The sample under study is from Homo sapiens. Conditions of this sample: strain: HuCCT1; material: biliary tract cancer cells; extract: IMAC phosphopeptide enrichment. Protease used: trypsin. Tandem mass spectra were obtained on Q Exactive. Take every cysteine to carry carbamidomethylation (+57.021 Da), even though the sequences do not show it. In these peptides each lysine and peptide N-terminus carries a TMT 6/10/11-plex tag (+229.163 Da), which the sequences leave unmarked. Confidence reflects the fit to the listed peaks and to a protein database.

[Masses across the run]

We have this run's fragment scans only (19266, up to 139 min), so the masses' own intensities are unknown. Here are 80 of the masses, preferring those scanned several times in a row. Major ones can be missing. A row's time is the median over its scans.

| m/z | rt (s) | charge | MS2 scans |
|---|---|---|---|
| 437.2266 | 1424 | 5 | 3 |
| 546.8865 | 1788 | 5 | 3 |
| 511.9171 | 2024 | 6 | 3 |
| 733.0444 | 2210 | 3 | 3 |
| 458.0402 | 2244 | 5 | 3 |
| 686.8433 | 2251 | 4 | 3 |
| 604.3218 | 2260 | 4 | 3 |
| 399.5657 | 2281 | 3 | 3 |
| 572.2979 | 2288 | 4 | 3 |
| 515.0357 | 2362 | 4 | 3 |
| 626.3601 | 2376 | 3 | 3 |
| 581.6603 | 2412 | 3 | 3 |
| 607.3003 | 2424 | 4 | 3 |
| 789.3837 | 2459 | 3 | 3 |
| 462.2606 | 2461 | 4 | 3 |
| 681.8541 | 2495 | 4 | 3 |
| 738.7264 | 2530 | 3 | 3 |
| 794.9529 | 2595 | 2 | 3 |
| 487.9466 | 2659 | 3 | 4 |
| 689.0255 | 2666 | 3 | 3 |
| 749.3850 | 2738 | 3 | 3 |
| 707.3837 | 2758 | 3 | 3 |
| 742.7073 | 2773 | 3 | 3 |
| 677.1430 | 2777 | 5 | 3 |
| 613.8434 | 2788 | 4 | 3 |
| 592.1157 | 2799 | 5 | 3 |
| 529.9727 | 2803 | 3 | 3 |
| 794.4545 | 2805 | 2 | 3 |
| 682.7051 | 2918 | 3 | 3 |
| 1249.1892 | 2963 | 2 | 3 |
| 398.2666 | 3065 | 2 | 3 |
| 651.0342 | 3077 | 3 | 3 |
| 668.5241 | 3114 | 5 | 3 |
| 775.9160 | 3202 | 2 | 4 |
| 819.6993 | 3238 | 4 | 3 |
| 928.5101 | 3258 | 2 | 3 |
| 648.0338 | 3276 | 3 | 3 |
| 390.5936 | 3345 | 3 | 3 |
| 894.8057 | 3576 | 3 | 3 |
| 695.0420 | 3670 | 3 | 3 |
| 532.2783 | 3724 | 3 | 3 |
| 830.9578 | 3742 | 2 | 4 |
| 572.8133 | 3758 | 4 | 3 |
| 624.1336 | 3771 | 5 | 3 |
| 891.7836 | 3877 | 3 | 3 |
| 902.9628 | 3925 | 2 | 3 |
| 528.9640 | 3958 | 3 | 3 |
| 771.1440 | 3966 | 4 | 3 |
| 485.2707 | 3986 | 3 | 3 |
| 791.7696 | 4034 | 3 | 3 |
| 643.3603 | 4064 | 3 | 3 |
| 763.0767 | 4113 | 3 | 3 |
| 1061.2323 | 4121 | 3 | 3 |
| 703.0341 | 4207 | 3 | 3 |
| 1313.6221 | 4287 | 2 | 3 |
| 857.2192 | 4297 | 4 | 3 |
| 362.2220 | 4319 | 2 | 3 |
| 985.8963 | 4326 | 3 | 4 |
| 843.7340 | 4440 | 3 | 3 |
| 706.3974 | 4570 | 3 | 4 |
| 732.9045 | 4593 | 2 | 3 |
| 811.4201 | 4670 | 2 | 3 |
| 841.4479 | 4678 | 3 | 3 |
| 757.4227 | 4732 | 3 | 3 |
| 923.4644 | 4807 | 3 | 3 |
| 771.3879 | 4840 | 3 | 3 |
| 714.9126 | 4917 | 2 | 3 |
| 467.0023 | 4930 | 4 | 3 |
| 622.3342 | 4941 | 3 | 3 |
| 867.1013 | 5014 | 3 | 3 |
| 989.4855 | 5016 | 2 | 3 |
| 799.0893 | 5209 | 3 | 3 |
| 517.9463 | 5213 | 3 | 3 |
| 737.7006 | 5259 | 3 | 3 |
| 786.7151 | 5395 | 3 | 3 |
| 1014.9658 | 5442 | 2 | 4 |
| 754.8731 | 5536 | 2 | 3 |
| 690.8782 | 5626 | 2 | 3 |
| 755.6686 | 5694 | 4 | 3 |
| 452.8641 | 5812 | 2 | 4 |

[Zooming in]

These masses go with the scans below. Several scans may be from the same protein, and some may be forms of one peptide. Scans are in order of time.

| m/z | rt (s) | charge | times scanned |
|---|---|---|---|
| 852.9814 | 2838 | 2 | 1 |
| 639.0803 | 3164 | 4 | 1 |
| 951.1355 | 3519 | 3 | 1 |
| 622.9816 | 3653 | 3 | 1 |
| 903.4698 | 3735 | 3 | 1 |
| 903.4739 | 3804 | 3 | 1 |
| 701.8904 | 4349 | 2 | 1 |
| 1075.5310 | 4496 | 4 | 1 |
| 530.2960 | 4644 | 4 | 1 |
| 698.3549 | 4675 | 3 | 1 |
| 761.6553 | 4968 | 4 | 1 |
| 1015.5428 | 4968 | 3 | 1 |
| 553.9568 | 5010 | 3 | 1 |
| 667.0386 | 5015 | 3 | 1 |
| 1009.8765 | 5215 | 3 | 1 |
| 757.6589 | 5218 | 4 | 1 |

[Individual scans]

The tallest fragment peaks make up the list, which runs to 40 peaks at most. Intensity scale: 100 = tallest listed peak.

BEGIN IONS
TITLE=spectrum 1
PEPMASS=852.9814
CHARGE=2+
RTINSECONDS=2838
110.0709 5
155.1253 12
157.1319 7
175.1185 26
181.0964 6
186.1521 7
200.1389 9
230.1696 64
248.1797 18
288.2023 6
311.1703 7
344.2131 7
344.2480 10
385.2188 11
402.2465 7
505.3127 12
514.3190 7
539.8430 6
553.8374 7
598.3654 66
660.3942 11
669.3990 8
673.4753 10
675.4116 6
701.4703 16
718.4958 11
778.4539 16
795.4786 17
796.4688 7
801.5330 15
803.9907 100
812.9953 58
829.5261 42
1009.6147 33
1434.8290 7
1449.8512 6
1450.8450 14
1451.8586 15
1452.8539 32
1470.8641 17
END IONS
Best hit: NKQPT[Phospho]PVNIR
Probability: 0.99
Source protein: Chromatin target of PRMT1 protein (CHTOP, Q9Y3Y2)
Interpreted peaks: 175.1185 y1 | 230.1696 whole tag | 288.2023 y2 | 311.1703 internal-PVN | 344.2131 b1 | 385.2188 y3-NH3 | 402.2465 y3 | 505.3127 b5-H3PO4^2 | 553.8374 b6-H3PO4^2 | 598.3654 y5 | 660.3942 b8-H3PO4^2 | 673.4753 a2 | 701.4703 b2 | 778.4539 y7-H3PO4 | 801.5330 a3 | 803.9907 precursor-H3PO4^2 | 829.5261 b3 | 1009.6147 b5-H3PO4

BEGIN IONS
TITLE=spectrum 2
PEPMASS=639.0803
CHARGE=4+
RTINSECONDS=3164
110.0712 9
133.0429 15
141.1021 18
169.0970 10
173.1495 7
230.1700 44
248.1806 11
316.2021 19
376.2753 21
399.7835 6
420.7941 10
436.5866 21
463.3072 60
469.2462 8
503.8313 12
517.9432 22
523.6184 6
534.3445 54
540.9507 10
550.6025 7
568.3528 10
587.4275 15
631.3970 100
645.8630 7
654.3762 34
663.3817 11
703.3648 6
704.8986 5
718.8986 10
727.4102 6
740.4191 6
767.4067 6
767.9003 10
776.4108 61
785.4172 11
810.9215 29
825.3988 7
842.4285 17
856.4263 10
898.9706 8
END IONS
Best hit: KPRPS[Phospho]EGDEDCLPASK
Probability: 0.99
Source protein: Ribonuclease P protein subunit p30 (RPP30, P78346)
Interpreted peaks: 133.0429 imm C(cam) | 141.1021 internal-PA-CO | 169.0970 internal-PA | 230.1700 whole tag | 316.2021 y4^2 | 376.2753 y1 | 420.7941 b3^2 | 463.3072 y2 | 469.2462 b8^3 | 503.8313 b5-H3PO4^2 | 534.3445 y3 | 550.6025 b10^3 | 568.3528 b6-H3PO4^2 | 587.4275 b1 | 631.3970 y4 | 654.3762 b8-H3PO4^2 | 703.3648 b8^2 | 718.8986 b9-H3PO4^2 | 776.4108 b10-H3PO4^2 | 825.3988 b10^2 | 856.4263 b11-H3PO4^2

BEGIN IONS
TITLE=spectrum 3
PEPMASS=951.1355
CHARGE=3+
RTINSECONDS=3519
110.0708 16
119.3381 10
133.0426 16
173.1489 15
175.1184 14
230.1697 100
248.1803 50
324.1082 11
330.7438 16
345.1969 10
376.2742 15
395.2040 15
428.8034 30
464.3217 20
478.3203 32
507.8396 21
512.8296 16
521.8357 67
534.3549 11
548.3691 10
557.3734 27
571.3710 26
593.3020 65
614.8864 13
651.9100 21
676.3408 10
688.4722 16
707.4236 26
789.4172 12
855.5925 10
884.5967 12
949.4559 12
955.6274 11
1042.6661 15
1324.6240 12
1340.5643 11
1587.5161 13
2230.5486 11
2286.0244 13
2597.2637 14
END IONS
Best hit: TKPVASVSGQSSGCCIT[Phospho]PTGYR
Probability: 0.99
Source protein: Homeodomain-interacting protein kinase 1 (HIPK1, Q86Z02)
Interpreted peaks: 133.0426 imm C(cam) | 175.1184 y1 | 230.1697 whole tag | 395.2040 y3 | 478.3203 b5^2 | 512.8296 b6-H2O^2 | 521.8357 b6^2 | 571.3710 b7^2 | 593.3020 y5 | 614.8864 b8^2 | 676.3408 y6-H3PO4 | 688.4722 b2 | 707.4236 b10^2 | 789.4172 y7-H3PO4 | 884.5967 b4 | 949.4559 y8-H3PO4 | 955.6274 b5 | 1042.6661 b6 | 1340.5643 y12-H3PO4

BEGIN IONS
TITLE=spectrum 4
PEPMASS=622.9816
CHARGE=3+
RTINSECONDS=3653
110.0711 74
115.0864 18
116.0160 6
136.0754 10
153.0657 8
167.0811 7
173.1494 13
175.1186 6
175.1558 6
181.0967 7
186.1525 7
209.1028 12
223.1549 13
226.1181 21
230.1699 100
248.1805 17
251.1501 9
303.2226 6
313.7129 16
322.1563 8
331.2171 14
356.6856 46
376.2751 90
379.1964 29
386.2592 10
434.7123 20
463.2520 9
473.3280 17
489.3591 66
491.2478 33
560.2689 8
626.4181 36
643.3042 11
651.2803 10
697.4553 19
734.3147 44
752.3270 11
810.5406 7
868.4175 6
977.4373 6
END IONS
Best hit: TCCT[Phospho]PQLAHLK
Probability: 0.99
Source protein: Partner and localizer of BRCA2 (PALB2, Q86YC2)
Interpreted peaks: 110.0711 imm H | 209.1028 internal-AH | 223.1549 internal-HL-CO | 226.1181 internal-PQ | 230.1699 whole tag | 251.1501 internal-HL | 303.2226 a1 | 313.7129 y3^2 | 331.2171 b1 | 376.2751 y1 | 463.2520 a2 | 489.3591 y2 | 491.2478 b2 | 626.4181 y3 | 651.2803 b3 | 697.4553 y4 | 734.3147 b4-H3PO4 | 810.5406 y5

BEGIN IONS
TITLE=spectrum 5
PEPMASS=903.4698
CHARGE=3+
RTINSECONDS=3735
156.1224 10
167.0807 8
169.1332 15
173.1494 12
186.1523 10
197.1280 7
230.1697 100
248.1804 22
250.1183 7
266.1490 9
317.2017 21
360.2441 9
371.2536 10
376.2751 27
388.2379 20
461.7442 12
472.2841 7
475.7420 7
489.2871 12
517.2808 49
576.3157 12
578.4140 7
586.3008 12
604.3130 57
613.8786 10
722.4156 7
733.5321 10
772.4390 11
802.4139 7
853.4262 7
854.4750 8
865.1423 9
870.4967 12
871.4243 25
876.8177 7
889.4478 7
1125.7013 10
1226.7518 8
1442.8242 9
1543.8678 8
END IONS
Best hit: SAESPTS[Phospho]PVTSETGSTFKK
Probability: 0.98
Source protein: A-kinase anchor protein 12 (AKAP12, Q02952)
Interpreted peaks: 169.1332 internal-PV-CO | 197.1280 internal-PV | 230.1697 whole tag | 317.2017 b1 | 360.2441 a2 | 376.2751 y1 | 388.2379 b2 | 489.2871 a3 | 517.2808 b3 | 576.3157 a4 | 586.3008 b4-H2O | 604.3130 b4 | 613.8786 y7^2 | 733.5321 y2 | 772.4390 y10^2 | 802.4139 b6 | 870.4967 y12^2 | 1125.7013 y6 | 1226.7518 y7 | 1442.8242 y9 | 1543.8678 y10

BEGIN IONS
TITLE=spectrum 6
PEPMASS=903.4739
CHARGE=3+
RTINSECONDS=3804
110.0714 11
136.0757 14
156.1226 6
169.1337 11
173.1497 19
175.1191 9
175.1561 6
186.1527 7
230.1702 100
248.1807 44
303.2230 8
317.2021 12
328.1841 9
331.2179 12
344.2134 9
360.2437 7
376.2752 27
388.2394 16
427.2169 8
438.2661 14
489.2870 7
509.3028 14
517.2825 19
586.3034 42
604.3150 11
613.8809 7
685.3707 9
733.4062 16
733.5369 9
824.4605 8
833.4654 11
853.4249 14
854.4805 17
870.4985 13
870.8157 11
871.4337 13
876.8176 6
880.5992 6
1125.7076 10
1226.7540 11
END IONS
The same precursor as scan 5. The peaks in common include scan 5's b3, b4, y1, y2, y6, y7, y7^2 and y12^2.
Best hit: SAESPTS[Phospho]PVTSETGSTFKK
Probability: 0.80
Close rivals: SAESPT[Phospho]SPVTSETGSTFKK 0.10; SAES[Phospho]PTSPVTSETGSTFKK 0.05
Source protein: A-kinase anchor protein 12 (AKAP12, Q02952)
Interpreted peaks (top candidate): 230.1702 whole tag | 317.2021 b1 | 360.2437 a2 | 376.2752 y1 | 388.2394 b2 | 489.2870 a3 | 517.2825 b3 | 586.3034 b4-H2O | 604.3150 b4 | 613.8809 y7^2 | 733.5369 y2 | 870.4985 y12^2 | 870.8157 precursor-H3PO4^3 | 871.4337 b7-H3PO4 | 880.5992 y3 | 1125.7076 y6 | 1226.7540 y7

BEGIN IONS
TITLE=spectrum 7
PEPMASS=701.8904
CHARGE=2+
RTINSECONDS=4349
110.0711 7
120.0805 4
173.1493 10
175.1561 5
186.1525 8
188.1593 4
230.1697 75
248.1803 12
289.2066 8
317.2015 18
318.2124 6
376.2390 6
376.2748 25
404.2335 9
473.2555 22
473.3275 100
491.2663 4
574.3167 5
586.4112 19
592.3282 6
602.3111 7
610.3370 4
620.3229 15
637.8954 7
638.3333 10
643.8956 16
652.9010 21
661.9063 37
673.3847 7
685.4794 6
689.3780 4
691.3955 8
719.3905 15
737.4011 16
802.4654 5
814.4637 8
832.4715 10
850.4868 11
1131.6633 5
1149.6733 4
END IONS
Best hit: SSS[Phospho]FVLPK
Probability: 0.98
Source protein: Ras and Rab interactor 2 (RIN2, Q8WYP3)
Interpreted peaks: 120.0805 imm F | 230.1697 whole tag | 289.2066 a1 | 317.2015 b1 | 376.2390 a2 | 376.2748 y1 | 404.2335 b2 | 473.2555 b3-H3PO4 | 473.3275 y2 | 491.2663 y6-H2O^2 | 586.4112 y3 | 620.3229 b4-H3PO4 | 652.9010 precursor-H3PO4^2 | 685.4794 y4 | 719.3905 b5-H3PO4 | 832.4715 b6-H3PO4

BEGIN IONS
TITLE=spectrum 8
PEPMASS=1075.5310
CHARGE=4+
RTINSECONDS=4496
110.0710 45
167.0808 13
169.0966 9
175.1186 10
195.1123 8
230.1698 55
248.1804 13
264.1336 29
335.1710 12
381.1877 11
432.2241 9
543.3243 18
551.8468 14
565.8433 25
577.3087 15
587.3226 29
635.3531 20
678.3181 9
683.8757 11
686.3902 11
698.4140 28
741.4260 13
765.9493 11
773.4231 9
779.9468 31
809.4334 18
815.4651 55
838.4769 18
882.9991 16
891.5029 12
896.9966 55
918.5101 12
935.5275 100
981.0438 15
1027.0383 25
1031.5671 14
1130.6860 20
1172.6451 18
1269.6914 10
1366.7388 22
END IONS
Best hit: LEDVSKPPAYAYPATPSSHPTS[Phospho]PPPAS[Phospho]PPPTPGITR
Probability: 0.60
Close rivals: LEDVSKPPAYAYPATPSS[Phospho]HPTSPPPAS[Phospho]PPPTPGITR 0.15; LEDVSKPPAYAYPATPS[Phospho]SHPTSPPPAS[Phospho]PPPTPGITR 0.10; LEDVSKPPAYAYPAT[Phospho]PSSHPTSPPPAS[Phospho]PPPTPGITR 0.05
Source protein: Trinucleotide repeat-containing gene 18 protein (TNRC18, O15417)
Interpreted peaks (top candidate): 110.0710 imm H | 169.0966 internal-PA | 175.1186 y1 | 195.1123 internal-PP | 230.1698 whole tag | 543.3243 y5 | 565.8433 b6^2 | 587.3226 b3 | 635.3531 y13-H3PO4^2 | 683.8757 y14-H3PO4^2 | 686.3902 b4 | 698.4140 b9^2 | 741.4260 y7 | 773.4231 b5 | 779.9468 b10^2 | 815.4651 b11^2 | 838.4769 y8 | 896.9966 b12^2 | 918.5101 y9-NH3 | 935.5275 y9 | 981.0438 b14^2 | 1031.5671 b15^2 | 1130.6860 b6 | 1172.6451 y12-H3PO4 | 1269.6914 y13-H3PO4 | 1366.7388 y14-H3PO4

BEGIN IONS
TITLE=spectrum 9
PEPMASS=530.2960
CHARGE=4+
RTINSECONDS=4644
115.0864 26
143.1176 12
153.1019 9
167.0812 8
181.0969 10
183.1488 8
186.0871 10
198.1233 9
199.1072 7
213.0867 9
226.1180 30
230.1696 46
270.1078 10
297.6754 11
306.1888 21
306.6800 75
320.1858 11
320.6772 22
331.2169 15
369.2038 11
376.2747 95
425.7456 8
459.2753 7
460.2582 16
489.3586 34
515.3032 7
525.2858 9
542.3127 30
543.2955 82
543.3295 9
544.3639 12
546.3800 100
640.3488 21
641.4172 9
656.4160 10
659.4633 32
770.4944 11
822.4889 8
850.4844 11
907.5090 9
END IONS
Best hit: TQ[Deamidated]TPPLGQT[Phospho]PQLGLK
Probability: 0.45
Close rivals: TQT[Phospho]PPLGQTPQLGLK with an M+1 precursor 0.25; TQTPPLGQT[Phospho]PQLGLK with an M+1 precursor 0.15
Source protein: Eukaryotic translation initiation factor 4 gamma 2 (EIF4G2, P78344)
Interpreted peaks (top candidate): 181.0969 internal-TP-H2O | 186.0871 internal-GQ | 198.1233 internal-PQ-CO | 199.1072 internal-TP | 226.1180 internal-PQ | 230.1696 whole tag | 331.2169 b1 | 376.2747 y1 | 460.2582 b2 | 489.3586 y2 | 543.2955 b3-H2O | 546.3800 y3 | 640.3488 b4-H2O | 659.4633 y4 | 770.4944 y5-NH3 | 850.4844 b6-H2O | 907.5090 b7-H2O

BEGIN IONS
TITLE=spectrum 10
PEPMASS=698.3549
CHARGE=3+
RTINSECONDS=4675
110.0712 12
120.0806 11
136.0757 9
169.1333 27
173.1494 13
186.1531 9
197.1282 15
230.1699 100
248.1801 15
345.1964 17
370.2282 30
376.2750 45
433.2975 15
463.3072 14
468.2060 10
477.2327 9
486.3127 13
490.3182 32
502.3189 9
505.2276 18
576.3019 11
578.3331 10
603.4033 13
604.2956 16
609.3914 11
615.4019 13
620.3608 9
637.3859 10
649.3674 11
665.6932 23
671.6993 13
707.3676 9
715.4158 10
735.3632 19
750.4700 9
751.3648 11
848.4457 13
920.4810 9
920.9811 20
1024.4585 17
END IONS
Best hit: DCVFGTDSLRLS[Phospho]GK
Probability: 0.95
Source protein: Partner and localizer of BRCA2 (PALB2, Q86YC2)
Interpreted peaks: 120.0806 imm F | 230.1699 whole tag | 345.1964 b1 | 376.2750 y1 | 433.2975 y2 | 477.2327 a2 | 486.3127 y7-H3PO4^2 | 502.3189 y3-H3PO4 | 505.2276 b2 | 576.3019 a3 | 604.2956 b3 | 615.4019 y4-H3PO4 | 665.6932 precursor-H3PO4^3 | 751.3648 b4 | 1024.4585 b7

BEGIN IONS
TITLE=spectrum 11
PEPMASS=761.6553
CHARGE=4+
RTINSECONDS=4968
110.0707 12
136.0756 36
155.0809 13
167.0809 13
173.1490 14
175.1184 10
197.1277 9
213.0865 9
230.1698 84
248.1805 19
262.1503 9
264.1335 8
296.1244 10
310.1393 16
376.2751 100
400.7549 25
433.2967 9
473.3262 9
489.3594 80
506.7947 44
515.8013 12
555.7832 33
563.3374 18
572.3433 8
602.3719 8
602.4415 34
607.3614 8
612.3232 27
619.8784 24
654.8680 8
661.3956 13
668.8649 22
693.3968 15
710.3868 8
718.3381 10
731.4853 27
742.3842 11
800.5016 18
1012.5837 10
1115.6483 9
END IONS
Best hit: GSKS[Phospho]PDLLM[Oxidation]YQGPPDTAEIIK
Probability: 0.85
Close rivals: GS[Phospho]KSPDLLM[Oxidation]YQGPPDTAEIIK 0.15
Source protein: Alpha-ketoglutarate dehydrogenase component 4 (KGD4, P82909)
Interpreted peaks (top candidate): 136.0756 imm Y | 155.0809 internal-GP | 213.0865 internal-PD | 230.1698 whole tag | 310.1393 internal-PPD | 376.2751 y1 | 400.7549 b4-H3PO4^2 | 489.3594 y2 | 506.7947 b6-H3PO4^2 | 555.7832 b6^2 | 563.3374 b7-H3PO4^2 | 602.4415 y3 | 612.3232 b7^2 | 619.8784 b8-H3PO4^2 | 668.8649 b8^2 | 693.3968 b9-H3PO4^2 | 731.4853 b3 | 742.3842 b9^2 | 800.5016 b4-H3PO4 | 1012.5837 b6-H3PO4 | 1115.6483 y8

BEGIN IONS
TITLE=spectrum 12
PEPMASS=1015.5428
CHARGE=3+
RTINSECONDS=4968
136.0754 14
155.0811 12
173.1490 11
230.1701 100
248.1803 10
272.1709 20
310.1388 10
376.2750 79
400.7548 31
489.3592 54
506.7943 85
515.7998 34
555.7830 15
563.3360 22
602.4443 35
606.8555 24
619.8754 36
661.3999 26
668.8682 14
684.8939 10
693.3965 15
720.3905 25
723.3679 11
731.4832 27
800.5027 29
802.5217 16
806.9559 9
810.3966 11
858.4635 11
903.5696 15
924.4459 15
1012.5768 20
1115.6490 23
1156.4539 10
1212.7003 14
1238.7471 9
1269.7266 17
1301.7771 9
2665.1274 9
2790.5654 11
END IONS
Best hit: GSKS[Phospho]PDLLM[Oxidation]YQGPPDTAEIIK with an M+1 precursor
Probability: 0.85
Close rivals: GS[Phospho]KSPDLLM[Oxidation]YQGPPDTAEIIK with an M+1 precursor 0.10
Source protein: Alpha-ketoglutarate dehydrogenase component 4 (KGD4, P82909)
Interpreted peaks (top candidate): 136.0754 imm Y | 155.0811 internal-GP | 230.1701 whole tag | 310.1388 internal-PPD | 376.2750 y1 | 400.7548 b4-H3PO4^2 | 489.3592 y2 | 506.7943 b6-H3PO4^2 | 555.7830 b6^2 | 563.3360 b7-H3PO4^2 | 602.4443 y3 | 606.8555 y9^2 | 619.8754 b8-H3PO4^2 | 668.8682 b8^2 | 693.3965 b9-H3PO4^2 | 731.4832 b3 | 800.5027 b4-H3PO4 | 802.5217 y5 | 903.5696 y6 | 1012.5768 b6-H3PO4 | 1115.6490 y8 | 1212.7003 y9 | 1238.7471 b8-H3PO4 | 1269.7266 y10

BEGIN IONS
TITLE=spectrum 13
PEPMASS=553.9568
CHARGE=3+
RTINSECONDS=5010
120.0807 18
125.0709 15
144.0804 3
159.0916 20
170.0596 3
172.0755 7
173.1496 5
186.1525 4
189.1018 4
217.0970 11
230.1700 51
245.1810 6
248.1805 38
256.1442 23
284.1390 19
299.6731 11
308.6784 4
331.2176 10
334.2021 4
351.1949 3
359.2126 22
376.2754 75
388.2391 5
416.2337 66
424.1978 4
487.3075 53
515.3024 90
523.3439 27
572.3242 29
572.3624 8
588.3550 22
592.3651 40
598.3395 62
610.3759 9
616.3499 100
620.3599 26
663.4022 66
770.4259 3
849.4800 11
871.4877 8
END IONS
Best hit: EGVTPWAS[Phospho]FK
Probability: 0.99
Source protein: A-kinase anchor protein 12 (AKAP12, Q02952)
Interpreted peaks: 120.0807 imm F | 159.0916 imm W | 230.1700 whole tag | 256.1442 internal-PW-CO | 284.1390 internal-PW | 331.2176 a1 | 359.2126 b1 | 376.2754 y1 | 388.2391 a2 | 416.2337 b2 | 487.3075 a3 | 515.3024 b3 | 523.3439 y2 | 588.3550 a4 | 592.3651 y3-H3PO4 | 598.3395 b4-H2O | 616.3499 b4 | 663.4022 y4-H3PO4 | 849.4800 y5-H3PO4

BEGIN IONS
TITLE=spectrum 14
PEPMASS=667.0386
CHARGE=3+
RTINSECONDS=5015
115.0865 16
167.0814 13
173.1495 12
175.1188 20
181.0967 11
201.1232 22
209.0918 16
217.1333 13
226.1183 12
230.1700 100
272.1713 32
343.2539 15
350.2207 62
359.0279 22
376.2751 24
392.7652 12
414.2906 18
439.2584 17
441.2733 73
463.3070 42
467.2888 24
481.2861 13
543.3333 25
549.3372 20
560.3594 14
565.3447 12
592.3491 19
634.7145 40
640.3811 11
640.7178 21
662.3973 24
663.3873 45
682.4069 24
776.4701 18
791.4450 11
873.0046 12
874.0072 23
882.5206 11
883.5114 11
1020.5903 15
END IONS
Best hit: LAERLS[Phospho]PFLAESK
Probability: 0.99
Source protein: Trinucleotide repeat-containing gene 18 protein (TNRC18, O15417)
Interpreted peaks: 230.1700 whole tag | 343.2539 b1 | 350.2207 b4^2 | 376.2751 y1 | 414.2906 b2 | 441.2733 b6-H3PO4^2 | 463.3070 y2 | 543.3333 b3 | 592.3491 y3 | 663.3873 y4 | 682.4069 b4-NH3 | 776.4701 y5 | 1020.5903 y7

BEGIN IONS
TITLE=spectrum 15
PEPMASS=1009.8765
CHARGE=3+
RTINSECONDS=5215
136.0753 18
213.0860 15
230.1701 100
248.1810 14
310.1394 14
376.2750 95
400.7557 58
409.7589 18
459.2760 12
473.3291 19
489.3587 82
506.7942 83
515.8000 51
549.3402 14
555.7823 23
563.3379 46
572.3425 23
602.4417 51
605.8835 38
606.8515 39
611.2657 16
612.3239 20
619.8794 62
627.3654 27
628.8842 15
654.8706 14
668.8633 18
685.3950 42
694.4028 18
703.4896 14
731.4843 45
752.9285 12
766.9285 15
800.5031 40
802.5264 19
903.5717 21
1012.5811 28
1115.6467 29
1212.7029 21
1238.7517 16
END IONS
Against scan 11, this peptide measures about 15.98 Da lighter. Shared peaks include that scan's b3, b6^2, b7^2, b8^2, y1, y2, y3 and y8.
Best hit: GSKS[Phospho]PDLLMYQGPPDTAEIIK
Probability: 0.95
Close rivals: GS[Phospho]KSPDLLMYQGPPDTAEIIK 0.05
Source protein: Alpha-ketoglutarate dehydrogenase component 4 (KGD4, P82909)
Interpreted peaks (top candidate): 136.0753 imm Y | 213.0860 internal-PD | 230.1701 whole tag | 310.1394 internal-PPD | 376.2750 y1 | 400.7557 b4-H3PO4^2 | 489.3587 y2 | 506.7942 b6-H3PO4^2 | 555.7823 b6^2 | 563.3379 b7-H3PO4^2 | 602.4417 y3 | 606.8515 y9^2 | 611.2657 internal-PPDTAE | 612.3239 b7^2 | 619.8794 b8-H3PO4^2 | 668.8633 b8^2 | 685.3950 b9-H3PO4^2 | 703.4896 a3 | 731.4843 b3 | 766.9285 b10-H3PO4^2 | 800.5031 b4-H3PO4 | 802.5264 y5 | 903.5717 y6 | 1012.5811 b6-H3PO4 | 1115.6467 y8 | 1212.7029 y9 | 1238.7517 b8-H3PO4

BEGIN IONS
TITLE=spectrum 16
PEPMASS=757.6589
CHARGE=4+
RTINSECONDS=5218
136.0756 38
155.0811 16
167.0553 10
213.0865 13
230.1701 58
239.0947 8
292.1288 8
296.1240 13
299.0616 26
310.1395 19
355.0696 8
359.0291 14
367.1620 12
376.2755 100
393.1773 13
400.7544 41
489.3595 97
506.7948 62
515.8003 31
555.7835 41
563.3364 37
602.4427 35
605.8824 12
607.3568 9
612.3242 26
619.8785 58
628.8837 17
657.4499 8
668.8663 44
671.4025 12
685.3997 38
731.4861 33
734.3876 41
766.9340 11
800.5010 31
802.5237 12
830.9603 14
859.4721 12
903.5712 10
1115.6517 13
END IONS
The same neutral mass as scan 15, in a different charge state and at about the same time. Recurring here: that scan's b7^2, b8^2, y1, y2, y3, y5, y6 and y8.
Best hit: GSKS[Phospho]PDLLMYQGPPDTAEIIK
Probability: 0.85
Close rivals: GS[Phospho]KSPDLLMYQGPPDTAEIIK 0.15
Source protein: Alpha-ketoglutarate dehydrogenase component 4 (KGD4, P82909)
Interpreted peaks (top candidate): 136.0756 imm Y | 155.0811 internal-GP | 213.0865 internal-PD | 230.1701 whole tag | 292.1288 internal-YQ | 310.1395 internal-PPD | 367.1620 internal-GPPD | 376.2755 y1 | 400.7544 b4-H3PO4^2 | 489.3595 y2 | 506.7948 b6-H3PO4^2 | 555.7835 b6^2 | 563.3364 b7-H3PO4^2 | 602.4427 y3 | 612.3242 b7^2 | 619.8785 b8-H3PO4^2 | 668.8663 b8^2 | 685.3997 b9-H3PO4^2 | 731.4861 b3 | 734.3876 b9^2 | 766.9340 b10-H3PO4^2 | 800.5010 b4-H3PO4 | 802.5237 y5 | 830.9603 b11-H3PO4^2 | 859.4721 b12-H3PO4^2 | 903.5712 y6 | 1115.6517 y8

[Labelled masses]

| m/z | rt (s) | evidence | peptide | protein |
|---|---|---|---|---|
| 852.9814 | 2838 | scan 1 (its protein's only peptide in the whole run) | NKQPT[Phospho]PVNIR | CHTOP (rests on one peptide) |
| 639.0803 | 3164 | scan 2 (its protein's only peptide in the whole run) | KPRPS[Phospho]EGDEDCLPASK | RPP30 (rests on one peptide) |
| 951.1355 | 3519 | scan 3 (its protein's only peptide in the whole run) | TKPVASVSGQSSGCCIT[Phospho]PTGYR | HIPK1 (rests on one peptide) |
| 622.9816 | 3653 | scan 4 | TCCT[Phospho]PQLAHLK | PALB2 |
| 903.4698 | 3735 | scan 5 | SAESPTS[Phospho]PVTSETGSTFKK | AKAP12 |
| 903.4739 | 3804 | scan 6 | SAESPTS[Phospho]PVTSETGSTFKK (site uncertain) | AKAP12 |
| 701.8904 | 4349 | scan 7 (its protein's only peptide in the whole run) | SSS[Phospho]FVLPK | RIN2 (rests on one peptide) |
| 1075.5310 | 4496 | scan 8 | LEDVSKPPAYAYPATPSSHPTS[Phospho]PPPAS[Phospho]PPPTPGITR (site uncertain) | TNRC18 |
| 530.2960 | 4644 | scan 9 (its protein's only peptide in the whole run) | TQ[Deamidated]TPPLGQT[Phospho]PQLGLK (modification uncertain) | EIF4G2 (rests on one peptide) |
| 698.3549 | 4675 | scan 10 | DCVFGTDSLRLS[Phospho]GK | PALB2 |
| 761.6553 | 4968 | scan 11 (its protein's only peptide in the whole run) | GSKS[Phospho]PDLLM[Oxidation]YQGPPDTAEIIK (site uncertain) | KGD4 (rests on one peptide) |
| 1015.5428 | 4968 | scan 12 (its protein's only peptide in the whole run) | GSKS[Phospho]PDLLM[Oxidation]YQGPPDTAEIIK with an M+1 precursor (site uncertain) | KGD4 (rests on one peptide) |
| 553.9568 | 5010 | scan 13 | EGVTPWAS[Phospho]FK | AKAP12 |
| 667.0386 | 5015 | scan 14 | LAERLS[Phospho]PFLAESK | TNRC18 |
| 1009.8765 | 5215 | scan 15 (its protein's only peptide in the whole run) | GSKS[Phospho]PDLLMYQGPPDTAEIIK (site uncertain) | KGD4 (rests on one peptide) |
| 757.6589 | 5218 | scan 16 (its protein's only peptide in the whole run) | GSKS[Phospho]PDLLMYQGPPDTAEIIK (site uncertain) | KGD4 (rests on one peptide) |

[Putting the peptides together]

- Scans 4 and 10: 2 peptides of Partner and localizer of BRCA2 (PALB2, Q86YC2). These scans cover residues 161-174 and 754-764 of its 1186 residues.
- Scans 5, 6 and 13: 2 peptides of A-kinase anchor protein 12 (AKAP12, Q02952). These scans cover residues 280-298 and 605-614 of its 1782 residues.
- Scans 8 and 14: 2 peptides of Trinucleotide repeat-containing gene 18 protein (TNRC18, O15417). These scans cover residues 258-270 and 1012-1047 of its 2968 residues.